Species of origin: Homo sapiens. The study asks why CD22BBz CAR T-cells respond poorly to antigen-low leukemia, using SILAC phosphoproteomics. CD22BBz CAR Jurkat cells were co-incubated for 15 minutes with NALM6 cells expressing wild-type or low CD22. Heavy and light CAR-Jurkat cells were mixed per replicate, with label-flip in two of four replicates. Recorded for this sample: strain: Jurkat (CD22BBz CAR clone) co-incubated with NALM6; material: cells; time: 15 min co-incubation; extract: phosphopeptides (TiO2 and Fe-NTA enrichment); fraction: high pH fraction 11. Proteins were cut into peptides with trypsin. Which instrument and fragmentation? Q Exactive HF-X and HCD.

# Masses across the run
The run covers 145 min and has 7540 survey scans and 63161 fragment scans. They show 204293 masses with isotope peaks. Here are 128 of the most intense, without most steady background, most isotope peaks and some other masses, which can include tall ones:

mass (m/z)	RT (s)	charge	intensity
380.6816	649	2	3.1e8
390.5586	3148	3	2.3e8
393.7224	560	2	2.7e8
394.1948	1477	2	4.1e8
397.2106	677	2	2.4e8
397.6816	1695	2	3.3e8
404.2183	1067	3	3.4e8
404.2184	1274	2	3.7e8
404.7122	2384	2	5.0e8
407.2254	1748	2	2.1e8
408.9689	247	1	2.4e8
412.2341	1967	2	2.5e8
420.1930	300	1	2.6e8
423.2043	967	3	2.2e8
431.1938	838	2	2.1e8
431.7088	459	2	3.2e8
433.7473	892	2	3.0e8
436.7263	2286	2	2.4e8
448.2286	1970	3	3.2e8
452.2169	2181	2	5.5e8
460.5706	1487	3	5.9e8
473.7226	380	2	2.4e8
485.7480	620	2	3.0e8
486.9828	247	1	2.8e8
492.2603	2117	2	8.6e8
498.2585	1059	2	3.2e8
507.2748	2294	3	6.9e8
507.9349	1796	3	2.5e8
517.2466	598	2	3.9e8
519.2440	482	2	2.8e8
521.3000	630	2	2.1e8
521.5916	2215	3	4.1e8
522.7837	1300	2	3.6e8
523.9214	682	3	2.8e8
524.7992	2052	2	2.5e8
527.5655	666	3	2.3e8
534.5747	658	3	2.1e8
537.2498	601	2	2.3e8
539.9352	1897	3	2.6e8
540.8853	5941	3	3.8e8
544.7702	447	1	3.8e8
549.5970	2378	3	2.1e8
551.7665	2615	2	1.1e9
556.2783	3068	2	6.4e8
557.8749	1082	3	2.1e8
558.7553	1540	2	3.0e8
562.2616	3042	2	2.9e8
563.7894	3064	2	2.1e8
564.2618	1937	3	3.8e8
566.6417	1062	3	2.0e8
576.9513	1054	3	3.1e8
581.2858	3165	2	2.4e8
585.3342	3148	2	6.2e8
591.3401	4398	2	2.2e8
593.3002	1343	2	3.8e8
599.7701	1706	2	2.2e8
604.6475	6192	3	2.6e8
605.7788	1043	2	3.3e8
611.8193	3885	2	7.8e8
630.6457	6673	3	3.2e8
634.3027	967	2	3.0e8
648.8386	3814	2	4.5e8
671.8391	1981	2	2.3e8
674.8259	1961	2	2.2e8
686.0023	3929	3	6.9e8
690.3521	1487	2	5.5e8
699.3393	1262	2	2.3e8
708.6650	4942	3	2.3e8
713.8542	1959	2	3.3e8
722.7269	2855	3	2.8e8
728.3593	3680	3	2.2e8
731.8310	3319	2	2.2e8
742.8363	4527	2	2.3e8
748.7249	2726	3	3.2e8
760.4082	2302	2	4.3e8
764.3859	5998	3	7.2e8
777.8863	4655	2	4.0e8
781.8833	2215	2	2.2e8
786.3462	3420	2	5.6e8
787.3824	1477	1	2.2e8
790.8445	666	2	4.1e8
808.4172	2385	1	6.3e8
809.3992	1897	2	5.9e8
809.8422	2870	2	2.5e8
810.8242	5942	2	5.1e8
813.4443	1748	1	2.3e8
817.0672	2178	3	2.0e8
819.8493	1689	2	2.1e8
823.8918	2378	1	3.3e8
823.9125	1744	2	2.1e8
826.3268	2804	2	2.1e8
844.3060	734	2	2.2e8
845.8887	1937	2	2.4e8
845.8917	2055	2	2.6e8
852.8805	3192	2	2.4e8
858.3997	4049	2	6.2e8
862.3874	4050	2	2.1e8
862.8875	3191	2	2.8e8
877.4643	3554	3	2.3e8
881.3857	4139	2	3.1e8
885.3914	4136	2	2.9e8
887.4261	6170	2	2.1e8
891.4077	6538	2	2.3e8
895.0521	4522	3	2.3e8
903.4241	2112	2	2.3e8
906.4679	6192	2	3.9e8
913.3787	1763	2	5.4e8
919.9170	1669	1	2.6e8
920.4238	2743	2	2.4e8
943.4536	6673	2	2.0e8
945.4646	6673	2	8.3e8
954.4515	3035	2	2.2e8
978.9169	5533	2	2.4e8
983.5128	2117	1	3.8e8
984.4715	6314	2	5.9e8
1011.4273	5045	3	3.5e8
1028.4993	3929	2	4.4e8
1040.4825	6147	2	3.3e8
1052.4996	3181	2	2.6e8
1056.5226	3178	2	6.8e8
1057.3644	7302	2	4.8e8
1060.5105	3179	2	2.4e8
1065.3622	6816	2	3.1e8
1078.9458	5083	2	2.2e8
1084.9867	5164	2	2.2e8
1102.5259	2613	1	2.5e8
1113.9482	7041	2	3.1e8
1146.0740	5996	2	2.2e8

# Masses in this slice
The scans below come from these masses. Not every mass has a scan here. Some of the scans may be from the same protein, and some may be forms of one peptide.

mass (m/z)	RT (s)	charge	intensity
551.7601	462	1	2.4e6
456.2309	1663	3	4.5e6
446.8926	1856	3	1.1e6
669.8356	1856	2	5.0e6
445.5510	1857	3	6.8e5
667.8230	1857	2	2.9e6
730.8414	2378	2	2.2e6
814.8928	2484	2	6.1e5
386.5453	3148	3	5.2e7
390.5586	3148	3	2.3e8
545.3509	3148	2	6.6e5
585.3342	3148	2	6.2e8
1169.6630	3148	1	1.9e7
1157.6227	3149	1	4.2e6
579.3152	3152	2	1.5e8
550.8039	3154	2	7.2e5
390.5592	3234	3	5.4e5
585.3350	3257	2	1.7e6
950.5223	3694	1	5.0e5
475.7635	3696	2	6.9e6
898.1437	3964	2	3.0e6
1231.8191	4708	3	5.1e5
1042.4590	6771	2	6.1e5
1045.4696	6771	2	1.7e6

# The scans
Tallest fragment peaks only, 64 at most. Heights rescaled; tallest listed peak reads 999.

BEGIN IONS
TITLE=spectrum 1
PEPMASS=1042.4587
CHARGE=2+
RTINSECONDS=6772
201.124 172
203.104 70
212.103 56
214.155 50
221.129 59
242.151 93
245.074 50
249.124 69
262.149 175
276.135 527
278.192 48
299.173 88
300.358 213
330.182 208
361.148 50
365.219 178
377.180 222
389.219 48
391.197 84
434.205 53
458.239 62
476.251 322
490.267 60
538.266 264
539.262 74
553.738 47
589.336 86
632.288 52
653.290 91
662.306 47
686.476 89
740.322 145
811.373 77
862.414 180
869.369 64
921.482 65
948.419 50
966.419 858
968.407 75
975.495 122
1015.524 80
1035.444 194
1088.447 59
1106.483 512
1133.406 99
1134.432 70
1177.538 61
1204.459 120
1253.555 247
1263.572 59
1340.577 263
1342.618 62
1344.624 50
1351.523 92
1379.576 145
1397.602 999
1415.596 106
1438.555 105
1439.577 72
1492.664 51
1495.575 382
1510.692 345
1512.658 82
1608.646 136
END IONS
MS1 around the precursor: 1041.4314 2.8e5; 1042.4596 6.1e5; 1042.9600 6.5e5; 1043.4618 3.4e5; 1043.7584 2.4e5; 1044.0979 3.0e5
Candidates:
1. VTFQIGSFAS(ph)PESDFESR (very strong)
Peak assignments: y13-H3PO4 at 1397.60, y8 at 966.42, FQ internal at 276.14, y10-H3PO4 at 1106.48, y13 at 1495.58, y14-H3PO4 at 1510.69, b4 at 476.25, y4 at 538.27, y12-H3PO4 at 1340.58, y11-H3PO4 at 1253.56, TFQ internal at 377.18, b3-H2O at 330.18, y9-H3PO4 at 1035.44, y2 at 262.15, b2 at 201.12, y6 at 740.32, y10 at 1204.46, y12 at 1438.56, QI internal at 242.15, y11 at 1351.52, y5 at 653.29, QIG internal at 299.17, b5 at 589.34, y3 at 391.20, TF internal at 249.12, y7 at 869.37, b4-H2O at 458.24, TFQI internal at 490.27, TF-CO internal at 221.13, QI-CO internal at 214.16, FQI internal at 389.22, y10-H3PO4²⁺ at 553.74

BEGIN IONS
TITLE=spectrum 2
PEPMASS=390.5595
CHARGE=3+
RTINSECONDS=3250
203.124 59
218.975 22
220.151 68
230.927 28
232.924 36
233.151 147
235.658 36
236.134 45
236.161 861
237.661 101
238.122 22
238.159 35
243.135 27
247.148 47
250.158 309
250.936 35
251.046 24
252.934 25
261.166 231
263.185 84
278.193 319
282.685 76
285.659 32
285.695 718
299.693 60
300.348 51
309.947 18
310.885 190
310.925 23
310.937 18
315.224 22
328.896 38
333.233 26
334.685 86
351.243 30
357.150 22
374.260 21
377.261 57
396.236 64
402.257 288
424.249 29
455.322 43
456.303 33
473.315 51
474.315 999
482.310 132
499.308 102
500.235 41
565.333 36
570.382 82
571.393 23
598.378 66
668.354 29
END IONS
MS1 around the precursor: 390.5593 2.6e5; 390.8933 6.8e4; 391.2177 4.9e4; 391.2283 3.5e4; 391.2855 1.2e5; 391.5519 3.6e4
Candidates:
1. GR(+6)LS(ph)PVPVPR(+6) (very strong)
Peak assignments: y4 at 474.32, y2 at 278.19, b5-H3PO4²⁺ at 250.16, b4-H3PO4 at 402.26, y2-NH3 at 261.17, b5-H3PO4 at 499.31, y4²⁺ at 237.66, b2 at 220.15, b6-H3PO4 at 598.38, b6-H3PO4²⁺ at 299.69, b2-NH3 at 203.12, y3 at 377.26, b4 at 500.24, y4-H2O at 456.30, b3 at 333.23, b3-H2O at 315.22

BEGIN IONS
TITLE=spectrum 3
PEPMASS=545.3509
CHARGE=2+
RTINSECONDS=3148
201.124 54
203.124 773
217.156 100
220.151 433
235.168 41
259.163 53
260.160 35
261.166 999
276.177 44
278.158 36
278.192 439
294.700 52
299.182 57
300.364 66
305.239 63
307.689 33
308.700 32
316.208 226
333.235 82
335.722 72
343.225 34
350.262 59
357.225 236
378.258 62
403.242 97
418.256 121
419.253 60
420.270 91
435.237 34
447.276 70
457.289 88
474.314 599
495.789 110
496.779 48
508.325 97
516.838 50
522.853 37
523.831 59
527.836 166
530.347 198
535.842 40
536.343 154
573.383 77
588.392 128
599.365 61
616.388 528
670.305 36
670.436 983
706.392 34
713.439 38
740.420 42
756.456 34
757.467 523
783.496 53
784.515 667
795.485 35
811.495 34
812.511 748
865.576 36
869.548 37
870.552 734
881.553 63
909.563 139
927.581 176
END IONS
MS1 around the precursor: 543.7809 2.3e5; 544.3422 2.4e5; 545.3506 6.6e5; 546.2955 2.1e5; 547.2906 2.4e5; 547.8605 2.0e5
Relative to scan 2, the neutral mass is about 79.97 Da lighter. Shared peaks include that scan's b2, b3, y2 and y4. Moved by the same mass: that scan's b4 to 420.27.
Candidates:
1. GR(+6)LSPVPVPR(+6) (very strong)
Peak assignments: y2-NH3 at 261.17, y6 at 670.44, b2-NH3 at 203.12, b8 at 812.51, y8 at 870.55, a8 at 784.52, y4 at 474.31, b6 at 616.39, y7 at 757.47, y2 at 278.19, b2 at 220.15, b7²⁺ at 357.23, b3-NH3 at 316.21, prec-H2O²⁺ at 536.34, b9 at 909.56, a6 at 588.39, b4-NH3 at 403.24, y9-NH3²⁺ at 508.33, b4 at 420.27, y4-NH3 at 457.29, b3 at 333.24, y5 at 573.38, y6²⁺ at 335.72, a3 at 305.24, b6-NH3 at 599.37, LS internal at 201.12, b5²⁺ at 259.16, y9²⁺ at 516.84, b7 at 713.44, b8-NH3 at 795.49, b6²⁺ at 308.70

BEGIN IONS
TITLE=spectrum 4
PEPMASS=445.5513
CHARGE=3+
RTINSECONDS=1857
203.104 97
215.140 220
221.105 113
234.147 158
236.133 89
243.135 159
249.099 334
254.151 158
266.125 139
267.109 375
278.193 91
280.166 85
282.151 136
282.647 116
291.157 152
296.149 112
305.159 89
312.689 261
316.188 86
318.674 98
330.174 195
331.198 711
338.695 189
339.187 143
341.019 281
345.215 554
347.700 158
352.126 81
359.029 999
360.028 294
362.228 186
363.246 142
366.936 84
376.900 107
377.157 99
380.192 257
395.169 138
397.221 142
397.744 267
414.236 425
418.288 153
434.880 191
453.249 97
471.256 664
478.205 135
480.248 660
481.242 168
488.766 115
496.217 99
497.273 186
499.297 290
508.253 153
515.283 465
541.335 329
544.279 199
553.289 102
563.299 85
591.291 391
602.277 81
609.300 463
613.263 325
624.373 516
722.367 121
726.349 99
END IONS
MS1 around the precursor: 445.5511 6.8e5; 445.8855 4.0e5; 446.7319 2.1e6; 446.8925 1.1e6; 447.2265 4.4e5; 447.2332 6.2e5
Candidates:
1. IEHQTITT(ph)PSK (strong)
2. IEHQTIT(ph)TPSK (very weak)
Peak assignments (best match): y3 at 331.20, y5-H3PO4 at 515.28, b5 at 609.30, y4-H3PO4 at 414.24, b5-H2O at 591.29, y5 at 613.26, b3 at 380.19, a2 at 215.14, b2 at 243.14, y2 at 234.15, b4 at 508.25, EHQ internal at 395.17, b5-H2O²⁺ at 296.15, y6 at 726.35, EHQT internal at 496.22, EHQ-H2O internal at 377.16, b5²⁺ at 305.16, TIT internal at 316.19, y10-H2O²⁺ at 602.28

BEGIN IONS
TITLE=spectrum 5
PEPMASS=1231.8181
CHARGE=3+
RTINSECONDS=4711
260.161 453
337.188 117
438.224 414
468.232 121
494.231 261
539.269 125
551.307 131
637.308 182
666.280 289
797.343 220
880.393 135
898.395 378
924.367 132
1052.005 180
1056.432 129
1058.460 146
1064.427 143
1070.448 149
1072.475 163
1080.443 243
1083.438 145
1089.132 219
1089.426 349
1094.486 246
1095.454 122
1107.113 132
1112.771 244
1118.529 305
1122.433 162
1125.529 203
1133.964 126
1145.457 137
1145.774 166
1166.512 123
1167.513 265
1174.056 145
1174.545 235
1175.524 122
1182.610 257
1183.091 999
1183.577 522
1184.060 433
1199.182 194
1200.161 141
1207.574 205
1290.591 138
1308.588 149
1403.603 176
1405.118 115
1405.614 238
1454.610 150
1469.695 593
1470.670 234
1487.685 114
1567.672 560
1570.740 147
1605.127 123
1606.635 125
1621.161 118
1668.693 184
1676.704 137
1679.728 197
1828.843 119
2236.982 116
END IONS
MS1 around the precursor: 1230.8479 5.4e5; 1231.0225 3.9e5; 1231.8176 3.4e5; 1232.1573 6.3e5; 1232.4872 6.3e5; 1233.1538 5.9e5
Candidates:
1. TR(+6)DDGDEEGLLTHS(ph)EEELEHS(ph)QDTDADDGALQ (weak)
2. TR(+6)DDGDEEGLLTHS(ph)EEELEHSQDT(ph)DADDGALQ (very weak)
3. TR(+6)DDGDEEGLLT(ph)HSEEELEHS(ph)QDTDADDGALQ (very weak)
4. TR(+6)DDGDEEGLLT(ph)HSEEELEHSQDT(ph)DADDGALQ (very weak)
Peak assignments (best match): y2 at 260.16, b6 at 666.28, b4 at 494.23, b10 at 1094.49, b11 at 1207.57, b19-H3PO4²⁺ at 1072.48, b12 at 1308.59, b12-H2O at 1290.59, b8 at 924.37

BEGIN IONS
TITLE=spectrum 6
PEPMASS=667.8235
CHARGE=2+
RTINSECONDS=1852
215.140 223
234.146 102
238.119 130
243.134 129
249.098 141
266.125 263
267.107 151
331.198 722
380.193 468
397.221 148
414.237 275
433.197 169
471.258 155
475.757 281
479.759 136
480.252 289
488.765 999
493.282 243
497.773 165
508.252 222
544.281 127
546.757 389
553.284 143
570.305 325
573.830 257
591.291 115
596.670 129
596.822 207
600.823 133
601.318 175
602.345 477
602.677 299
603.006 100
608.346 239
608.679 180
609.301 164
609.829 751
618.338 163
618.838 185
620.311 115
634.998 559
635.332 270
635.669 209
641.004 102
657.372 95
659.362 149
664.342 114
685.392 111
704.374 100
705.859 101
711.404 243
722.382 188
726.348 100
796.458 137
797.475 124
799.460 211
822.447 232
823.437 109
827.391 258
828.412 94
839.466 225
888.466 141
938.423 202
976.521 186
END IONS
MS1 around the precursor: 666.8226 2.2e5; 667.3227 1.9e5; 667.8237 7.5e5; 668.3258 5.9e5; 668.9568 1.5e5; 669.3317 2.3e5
The same neutral mass as scan 4, at another charge and at about the same time. The peaks in common include scan 4's b2, b3, b4, b5, y2, y3 and y6.
Candidates:
1. IEHQTITT(ph)PSK (very strong)
Peak assignments: y3 at 331.20, b3 at 380.19, y9²⁺ at 546.76, y4-H3PO4 at 414.24, y7 at 827.39, a2 at 215.14, b4 at 508.25, y8-NH3 at 938.42, b6 at 722.38, prec-H3PO4²⁺ at 618.84, y9-H3PO4²⁺ at 497.77, b5 at 609.30, b2 at 243.13, b5-H2O at 591.29, b7 at 823.44, y2 at 234.15, y6 at 726.35, b6-H2O at 704.37

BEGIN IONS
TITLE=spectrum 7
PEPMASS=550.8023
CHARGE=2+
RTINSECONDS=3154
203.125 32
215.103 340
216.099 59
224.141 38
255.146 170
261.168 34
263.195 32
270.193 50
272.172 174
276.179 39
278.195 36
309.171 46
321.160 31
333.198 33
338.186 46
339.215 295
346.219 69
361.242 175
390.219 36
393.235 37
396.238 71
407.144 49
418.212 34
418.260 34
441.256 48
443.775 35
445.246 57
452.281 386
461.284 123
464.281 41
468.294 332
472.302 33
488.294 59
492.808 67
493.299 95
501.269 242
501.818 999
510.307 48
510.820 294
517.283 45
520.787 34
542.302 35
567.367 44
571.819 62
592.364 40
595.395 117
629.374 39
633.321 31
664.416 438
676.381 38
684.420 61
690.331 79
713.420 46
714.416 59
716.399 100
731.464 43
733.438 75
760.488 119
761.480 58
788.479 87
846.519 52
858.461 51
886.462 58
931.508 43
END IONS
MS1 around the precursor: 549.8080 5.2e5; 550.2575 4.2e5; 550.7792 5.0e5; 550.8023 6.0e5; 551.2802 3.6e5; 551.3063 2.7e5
Candidates:
1. RLS(ph)PVPVPR (very strong)
Peak assignments: prec-H3PO4²⁺ at 501.82, y6 at 664.42, y4 at 468.29, b3-H3PO4 at 339.22, y2 at 272.17, y2-NH3 at 255.15, y7-H3PO4 at 733.44, y8-H3PO4 at 846.52, b2 at 270.19, y5 at 567.37, b7-H3PO4 at 731.46

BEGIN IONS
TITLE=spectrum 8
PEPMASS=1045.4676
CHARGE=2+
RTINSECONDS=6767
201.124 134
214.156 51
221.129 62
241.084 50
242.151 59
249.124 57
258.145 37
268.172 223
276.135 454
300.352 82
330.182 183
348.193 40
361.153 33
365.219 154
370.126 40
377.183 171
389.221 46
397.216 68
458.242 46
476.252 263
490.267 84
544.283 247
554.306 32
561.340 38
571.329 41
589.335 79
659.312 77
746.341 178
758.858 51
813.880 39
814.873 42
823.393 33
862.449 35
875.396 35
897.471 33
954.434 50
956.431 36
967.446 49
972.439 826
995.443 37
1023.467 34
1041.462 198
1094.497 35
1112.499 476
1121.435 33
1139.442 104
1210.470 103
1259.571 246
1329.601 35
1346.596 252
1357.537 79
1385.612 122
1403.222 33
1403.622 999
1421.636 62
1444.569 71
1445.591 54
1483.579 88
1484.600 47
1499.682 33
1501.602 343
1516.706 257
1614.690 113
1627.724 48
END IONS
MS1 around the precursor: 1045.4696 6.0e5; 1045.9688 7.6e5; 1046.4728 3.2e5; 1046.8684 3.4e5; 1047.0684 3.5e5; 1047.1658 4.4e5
Compared with scan 1, this peptide measures about 6.02 Da heavier. Recurring here: scan 1's b2, b4 and b5. Moved by the same mass: that scan's y2 to 268.17, y3 to 397.22, y4 to 544.28, y5 to 659.31, y6 to 746.34.
Candidates:
1. VTFQIGSFAS(ph)PESDFESR(+6) (very strong)
Peak assignments: y13-H3PO4 at 1403.62, y8 at 972.44, y10-H3PO4 at 1112.50, FQ internal at 276.14, y13 at 1501.60, b4 at 476.25, y14-H3PO4 at 1516.71, y12-H3PO4 at 1346.60, y4 at 544.28, y11-H3PO4 at 1259.57, y2 at 268.17, y9-H3PO4 at 1041.46, b3-H2O at 330.18, y6 at 746.34, TFQ internal at 377.18, b2 at 201.12, y14 at 1614.69, y9 at 1139.44, y10 at 1210.47, y13-H2O at 1483.58, TFQI internal at 490.27, b5 at 589.34, y11 at 1357.54, y5 at 659.31, y12 at 1444.57, y3 at 397.22, TF-CO internal at 221.13, QI internal at 242.15, TF internal at 249.12, QI-CO internal at 214.16, y14-H3PO4²⁺ at 758.86, y8-H2O at 954.43, FQI internal at 389.22, b4-H2O at 458.24, b5-H2O at 571.33, b3 at 348.19, a5 at 561.34, IGS internal at 258.15, b8-H2O at 862.45, y7 at 875.40, y9-H2O at 1121.44

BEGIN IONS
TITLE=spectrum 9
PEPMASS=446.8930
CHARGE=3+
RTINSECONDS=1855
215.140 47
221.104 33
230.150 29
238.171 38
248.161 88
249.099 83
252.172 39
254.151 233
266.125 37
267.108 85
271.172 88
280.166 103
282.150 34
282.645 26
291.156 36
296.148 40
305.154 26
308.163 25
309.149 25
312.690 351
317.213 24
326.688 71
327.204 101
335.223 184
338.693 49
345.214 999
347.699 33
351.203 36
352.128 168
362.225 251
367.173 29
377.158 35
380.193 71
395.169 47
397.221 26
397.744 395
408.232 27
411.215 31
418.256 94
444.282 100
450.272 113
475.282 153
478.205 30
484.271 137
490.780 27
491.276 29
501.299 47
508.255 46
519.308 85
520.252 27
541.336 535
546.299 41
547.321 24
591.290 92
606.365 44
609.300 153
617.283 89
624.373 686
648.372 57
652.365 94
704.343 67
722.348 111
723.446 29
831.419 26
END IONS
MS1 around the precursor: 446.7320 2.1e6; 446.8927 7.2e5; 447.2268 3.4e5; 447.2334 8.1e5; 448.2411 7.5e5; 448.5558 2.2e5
Compared with scan 6, the neutral mass is about 4.02 Da heavier. Shared peaks include that scan's b3, b4 and b5. Moved by the same mass: scan 6's y2 to 238.17, y3 to 335.22, y7 to 831.42.
Candidates:
1. IEHQTITT(ph)PSK(+4) (weak)
2. IEHQTIT(ph)TPSK(+4) (very weak)
Peak assignments (best match): y3 at 335.22, b5 at 609.30, y4-H3PO4 at 418.26, b5-H2O at 591.29, y5 at 617.28, y5-H3PO4 at 519.31, b3 at 380.19, a2 at 215.14, b4 at 508.26, b5-H2O²⁺ at 296.15, y2 at 238.17, b5²⁺ at 305.15, y7 at 831.42, y5²⁺ at 309.15, y3-H2O at 317.21

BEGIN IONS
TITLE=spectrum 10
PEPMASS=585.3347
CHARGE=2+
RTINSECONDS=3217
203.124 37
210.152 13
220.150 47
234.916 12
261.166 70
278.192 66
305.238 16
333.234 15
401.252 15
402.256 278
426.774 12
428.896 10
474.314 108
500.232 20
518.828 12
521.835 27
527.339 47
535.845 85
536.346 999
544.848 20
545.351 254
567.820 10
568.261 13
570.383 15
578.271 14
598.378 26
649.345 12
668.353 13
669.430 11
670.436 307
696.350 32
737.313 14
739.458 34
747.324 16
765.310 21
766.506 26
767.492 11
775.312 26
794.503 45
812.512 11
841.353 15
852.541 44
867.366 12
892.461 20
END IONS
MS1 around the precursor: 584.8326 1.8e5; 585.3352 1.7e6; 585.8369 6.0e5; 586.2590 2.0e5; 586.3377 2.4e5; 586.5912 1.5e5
The same neutral mass as scan 2, in a different charge state. The peaks in common include that scan's b2, b3, b4, y2 and y4.
Candidates:
1. GR(+6)LS(ph)PVPVPR(+6) (very strong)
Peak assignments: prec-H3PO4²⁺ at 536.35, y6 at 670.44, b4-H3PO4 at 402.26, y4 at 474.31, y2-NH3 at 261.17, y2 at 278.19, b2 at 220.15, b8-H3PO4 at 794.50, y8-H3PO4 at 852.54, b2-NH3 at 203.12, y7-H3PO4 at 739.46, b6 at 696.35, b6-H3PO4 at 598.38, b8 at 892.46, b4 at 500.23, a3 at 305.24, b3 at 333.23, y8-H3PO4²⁺ at 426.77

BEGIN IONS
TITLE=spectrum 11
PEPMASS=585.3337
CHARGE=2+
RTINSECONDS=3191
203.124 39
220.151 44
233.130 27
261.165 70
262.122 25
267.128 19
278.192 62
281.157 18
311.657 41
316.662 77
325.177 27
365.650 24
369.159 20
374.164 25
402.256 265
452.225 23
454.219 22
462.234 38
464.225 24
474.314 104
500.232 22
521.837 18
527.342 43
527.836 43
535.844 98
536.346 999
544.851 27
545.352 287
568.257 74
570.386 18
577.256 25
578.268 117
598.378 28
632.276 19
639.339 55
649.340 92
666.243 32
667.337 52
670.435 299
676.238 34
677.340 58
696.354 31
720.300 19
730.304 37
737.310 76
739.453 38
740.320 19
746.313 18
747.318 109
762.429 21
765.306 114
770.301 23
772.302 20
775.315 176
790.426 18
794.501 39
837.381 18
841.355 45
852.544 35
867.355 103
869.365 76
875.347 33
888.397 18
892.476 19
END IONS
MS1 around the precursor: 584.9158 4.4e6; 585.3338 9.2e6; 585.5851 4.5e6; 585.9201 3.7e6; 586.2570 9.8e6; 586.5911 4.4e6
The same precursor as scan 10 and at about the same time. The peaks in common include scan 10's b2, b4, b6, b8, y2, y4 and y6.
Candidates:
1. GR(+6)LS(ph)PVPVPR(+6) (very strong)
Peak assignments: prec-H3PO4²⁺ at 536.35, y6 at 670.44, b4-H3PO4 at 402.26, y4 at 474.31, y2-NH3 at 261.17, y2 at 278.19, b2 at 220.15, b2-NH3 at 203.12, b8-H3PO4 at 794.50, y7-H3PO4 at 739.45, y8-H3PO4 at 852.54, b6 at 696.35, b6-H3PO4 at 598.38, b4 at 500.23, b8 at 892.48

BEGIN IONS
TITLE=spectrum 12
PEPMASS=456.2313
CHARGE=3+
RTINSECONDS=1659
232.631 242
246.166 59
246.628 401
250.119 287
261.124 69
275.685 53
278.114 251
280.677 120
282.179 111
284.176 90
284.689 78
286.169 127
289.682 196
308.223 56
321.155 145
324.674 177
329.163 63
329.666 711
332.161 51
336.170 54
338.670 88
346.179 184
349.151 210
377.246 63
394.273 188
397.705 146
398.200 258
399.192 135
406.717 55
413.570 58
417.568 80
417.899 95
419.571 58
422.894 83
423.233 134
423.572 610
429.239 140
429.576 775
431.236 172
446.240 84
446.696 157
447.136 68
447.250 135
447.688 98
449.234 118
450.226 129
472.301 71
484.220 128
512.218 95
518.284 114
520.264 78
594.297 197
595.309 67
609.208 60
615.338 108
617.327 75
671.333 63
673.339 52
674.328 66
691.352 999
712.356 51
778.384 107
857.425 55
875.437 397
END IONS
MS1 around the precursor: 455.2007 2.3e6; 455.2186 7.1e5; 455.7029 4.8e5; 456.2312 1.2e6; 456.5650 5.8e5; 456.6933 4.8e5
Candidates: no confident match

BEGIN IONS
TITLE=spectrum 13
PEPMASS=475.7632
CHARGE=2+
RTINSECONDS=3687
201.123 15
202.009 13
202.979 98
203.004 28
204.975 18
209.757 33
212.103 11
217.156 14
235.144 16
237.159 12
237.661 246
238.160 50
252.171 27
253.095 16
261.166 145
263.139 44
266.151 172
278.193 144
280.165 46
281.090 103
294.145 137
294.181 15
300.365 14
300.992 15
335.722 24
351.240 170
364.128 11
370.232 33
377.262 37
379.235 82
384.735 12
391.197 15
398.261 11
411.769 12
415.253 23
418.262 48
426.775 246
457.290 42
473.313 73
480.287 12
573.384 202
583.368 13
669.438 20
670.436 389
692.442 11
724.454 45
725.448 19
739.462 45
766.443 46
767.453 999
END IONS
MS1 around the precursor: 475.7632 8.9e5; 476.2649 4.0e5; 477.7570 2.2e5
Relative to scan 11, the neutral mass is about 219.14 Da lighter. Shared peaks include that scan's y2 and y6. Moved by the same mass: scan 11's b4 to 281.09 (b2 here).
Candidates:
1. LS(ph)PVPVPR(+6) (very strong)
Peak assignments: y6 at 670.44, y4²⁺ at 237.66, prec-H3PO4²⁺ at 426.78, y5 at 573.38, y2-NH3 at 261.17, y2 at 278.19, b2 at 281.09, b4-H3PO4 at 379.24, b3-H3PO4 at 280.17, y7-H3PO4 at 739.46, y4-NH3 at 457.29, y3 at 377.26, y7-H3PO4²⁺ at 370.23, y6²⁺ at 335.72, a2 at 253.10, PVP internal at 294.18, S(ph)PV internal at 364.13

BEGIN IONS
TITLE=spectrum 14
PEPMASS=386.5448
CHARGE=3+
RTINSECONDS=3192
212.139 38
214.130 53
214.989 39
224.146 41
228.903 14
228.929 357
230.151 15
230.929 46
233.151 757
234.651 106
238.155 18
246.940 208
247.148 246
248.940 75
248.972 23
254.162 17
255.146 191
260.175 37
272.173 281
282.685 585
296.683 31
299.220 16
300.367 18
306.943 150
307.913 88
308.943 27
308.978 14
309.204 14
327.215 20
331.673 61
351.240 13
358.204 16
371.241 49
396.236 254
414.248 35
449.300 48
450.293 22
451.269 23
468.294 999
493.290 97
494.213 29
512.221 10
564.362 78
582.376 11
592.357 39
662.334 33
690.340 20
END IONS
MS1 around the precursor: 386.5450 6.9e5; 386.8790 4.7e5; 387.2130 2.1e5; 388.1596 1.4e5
Compared with scan 7, this peptide measures about 57.02 Da heavier. The peaks in common include that scan's y2 and y4. Moved by the same mass: that scan's b2 to 327.22 (b3 here).
Candidates:
1. GRLS(ph)PVPVPR (very strong)
Peak assignments: y4 at 468.29, y2 at 272.17, b4-H3PO4 at 396.24, b5-H3PO4²⁺ at 247.15, y2-NH3 at 255.15, y4²⁺ at 234.65, b5-H3PO4 at 493.29, b2 at 214.13, y3 at 371.24, b6-H3PO4 at 592.36, b6-H3PO4²⁺ at 296.68, b4 at 494.21, y4-NH3 at 451.27, b6 at 690.34, b3 at 327.22, y2-H2O at 254.16, a3 at 299.22, b3-H2O at 309.20

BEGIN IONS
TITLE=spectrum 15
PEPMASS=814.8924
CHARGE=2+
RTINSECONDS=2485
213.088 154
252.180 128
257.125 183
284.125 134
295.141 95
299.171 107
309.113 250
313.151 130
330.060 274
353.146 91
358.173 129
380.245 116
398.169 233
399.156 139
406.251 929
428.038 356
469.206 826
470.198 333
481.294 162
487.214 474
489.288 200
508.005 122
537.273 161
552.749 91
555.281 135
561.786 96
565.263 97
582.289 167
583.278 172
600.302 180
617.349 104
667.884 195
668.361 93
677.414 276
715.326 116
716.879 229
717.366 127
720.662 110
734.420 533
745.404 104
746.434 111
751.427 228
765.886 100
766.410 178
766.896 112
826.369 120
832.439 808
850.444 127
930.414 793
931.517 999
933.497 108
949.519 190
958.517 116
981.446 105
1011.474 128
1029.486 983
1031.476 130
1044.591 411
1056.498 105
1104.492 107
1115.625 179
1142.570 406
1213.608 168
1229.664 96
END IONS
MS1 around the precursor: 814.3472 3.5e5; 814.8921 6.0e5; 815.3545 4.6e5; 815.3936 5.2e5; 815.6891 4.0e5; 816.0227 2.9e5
Candidates:
1. ETANAIVSQQT(ph)PQR(+6) (very strong)
Peak assignments: y8-H3PO4 at 931.52, y8 at 1029.49, y3 at 406.25, b5-H2O at 469.21, y7-H3PO4 at 832.44, y7 at 930.41, b5 at 487.21, y9-H3PO4 at 1044.59, y9 at 1142.57, b4-H2O at 398.17, y4-H3PO4 at 489.29, QQ internal at 257.13, b6 at 600.30, y10-H3PO4 at 1115.63, b6-NH3 at 583.28, y10 at 1213.61, b6-H2O at 582.29, b2-H2O at 213.09, b4-NH3 at 399.16, b3-H2O at 284.13, TANA internal at 358.17, y8-H2O at 1011.47, y5 at 715.33, NAI internal at 299.17, y5-H3PO4 at 617.35, y6-H3PO4 at 745.40, y11-H3PO4 at 1229.66

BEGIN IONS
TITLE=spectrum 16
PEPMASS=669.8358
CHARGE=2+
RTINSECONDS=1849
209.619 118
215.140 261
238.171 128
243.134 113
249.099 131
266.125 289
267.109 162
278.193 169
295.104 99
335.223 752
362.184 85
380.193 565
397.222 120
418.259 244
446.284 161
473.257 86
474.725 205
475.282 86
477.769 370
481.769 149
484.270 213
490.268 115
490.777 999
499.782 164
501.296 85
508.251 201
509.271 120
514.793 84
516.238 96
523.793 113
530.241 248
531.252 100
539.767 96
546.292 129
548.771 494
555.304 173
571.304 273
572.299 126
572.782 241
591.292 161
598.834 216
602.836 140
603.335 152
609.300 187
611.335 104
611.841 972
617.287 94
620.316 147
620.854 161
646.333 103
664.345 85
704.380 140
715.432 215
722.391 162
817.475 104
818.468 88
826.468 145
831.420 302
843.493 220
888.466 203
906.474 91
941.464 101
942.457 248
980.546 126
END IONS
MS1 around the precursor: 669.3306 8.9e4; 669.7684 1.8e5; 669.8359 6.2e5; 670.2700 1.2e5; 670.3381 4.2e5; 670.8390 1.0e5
Against scan 6, the neutral mass is about 4.02 Da heavier. Shared peaks include that scan's b2, b3, b4, b5 and b6. Shifted by that mass, divided by the ion's charge: that scan's y2 to 238.17, y3 to 335.22, y7 to 831.42, y9²⁺ to 548.77.
Candidates:
1. IEHQTITT(ph)PSK(+4) (strong)
Peak assignments: y3 at 335.22, b3 at 380.19, y9²⁺ at 548.77, y7 at 831.42, a2 at 215.14, y8-NH3 at 942.46, y4-H3PO4 at 418.26, b4 at 508.25, b5 at 609.30, y9-H3PO4²⁺ at 499.78, b6 at 722.39, b5-H2O at 591.29, b6-H2O at 704.38, y2 at 238.17, b2 at 243.13, y8-H2O at 941.46, y9-H2O²⁺ at 539.77, y4 at 516.24, y5 at 617.29, b8-H3PO4 at 906.47, b3-H2O at 362.18

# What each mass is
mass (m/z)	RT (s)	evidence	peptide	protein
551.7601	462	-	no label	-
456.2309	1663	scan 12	no label	-
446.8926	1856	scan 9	IEHQTITT(ph)PSK(+4) (uncertain)	RFC3, if the peptide is right
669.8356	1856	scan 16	IEHQTITT(ph)PSK(+4)	RFC3
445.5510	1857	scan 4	IEHQTITT(ph)PSK (site uncertain)	RFC3
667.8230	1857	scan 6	IEHQTITT(ph)PSK	RFC3
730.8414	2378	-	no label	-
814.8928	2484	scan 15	ETANAIVSQQT(ph)PQR(+6)	RFC3
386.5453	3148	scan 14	GRLS(ph)PVPVPR	RALY
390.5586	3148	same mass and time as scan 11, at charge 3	GR(+6)LS(ph)PVPVPR(+6)	RALY
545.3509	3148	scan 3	GR(+6)LSPVPVPR(+6)	RALY
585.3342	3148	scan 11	GR(+6)LS(ph)PVPVPR(+6)	RALY
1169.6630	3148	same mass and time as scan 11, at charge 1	GR(+6)LS(ph)PVPVPR(+6)	RALY
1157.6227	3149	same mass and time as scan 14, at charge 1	GRLS(ph)PVPVPR	RALY
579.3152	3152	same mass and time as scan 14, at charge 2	GRLS(ph)PVPVPR	RALY
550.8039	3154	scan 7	RLS(ph)PVPVPR	RALY
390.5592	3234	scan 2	GR(+6)LS(ph)PVPVPR(+6)	RALY
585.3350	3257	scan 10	GR(+6)LS(ph)PVPVPR(+6)	RALY
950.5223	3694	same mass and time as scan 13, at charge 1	LS(ph)PVPVPR(+6)	RALY
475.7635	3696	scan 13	LS(ph)PVPVPR(+6)	RALY
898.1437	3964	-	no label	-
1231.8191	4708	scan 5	TR(+6)DDGDEEGLLTHS(ph)EEELEHS(ph)QDTDADDGALQ (site uncertain)	RALY
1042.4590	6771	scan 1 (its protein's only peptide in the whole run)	VTFQIGSFAS(ph)PESDFESR	FNIP2 (rests on one peptide)
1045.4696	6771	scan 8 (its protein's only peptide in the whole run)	VTFQIGSFAS(ph)PESDFESR(+6)	FNIP2 (rests on one peptide)

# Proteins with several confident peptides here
- Scans 2, 3, 5, 7, 10, 11, 13 and 14: 4 peptides of RNA-binding protein Raly (RALY, Q9UKM9). These scans cover residues 132-141 and 275-306 of its 306 residues.
- Scans 4, 6, 15 and 16: 2 peptides of Replication factor C subunit 3 (RFC3, P40938). These scans cover residues 69-79 and 257-270 of its 356 residues. Scan 9 may belong here too.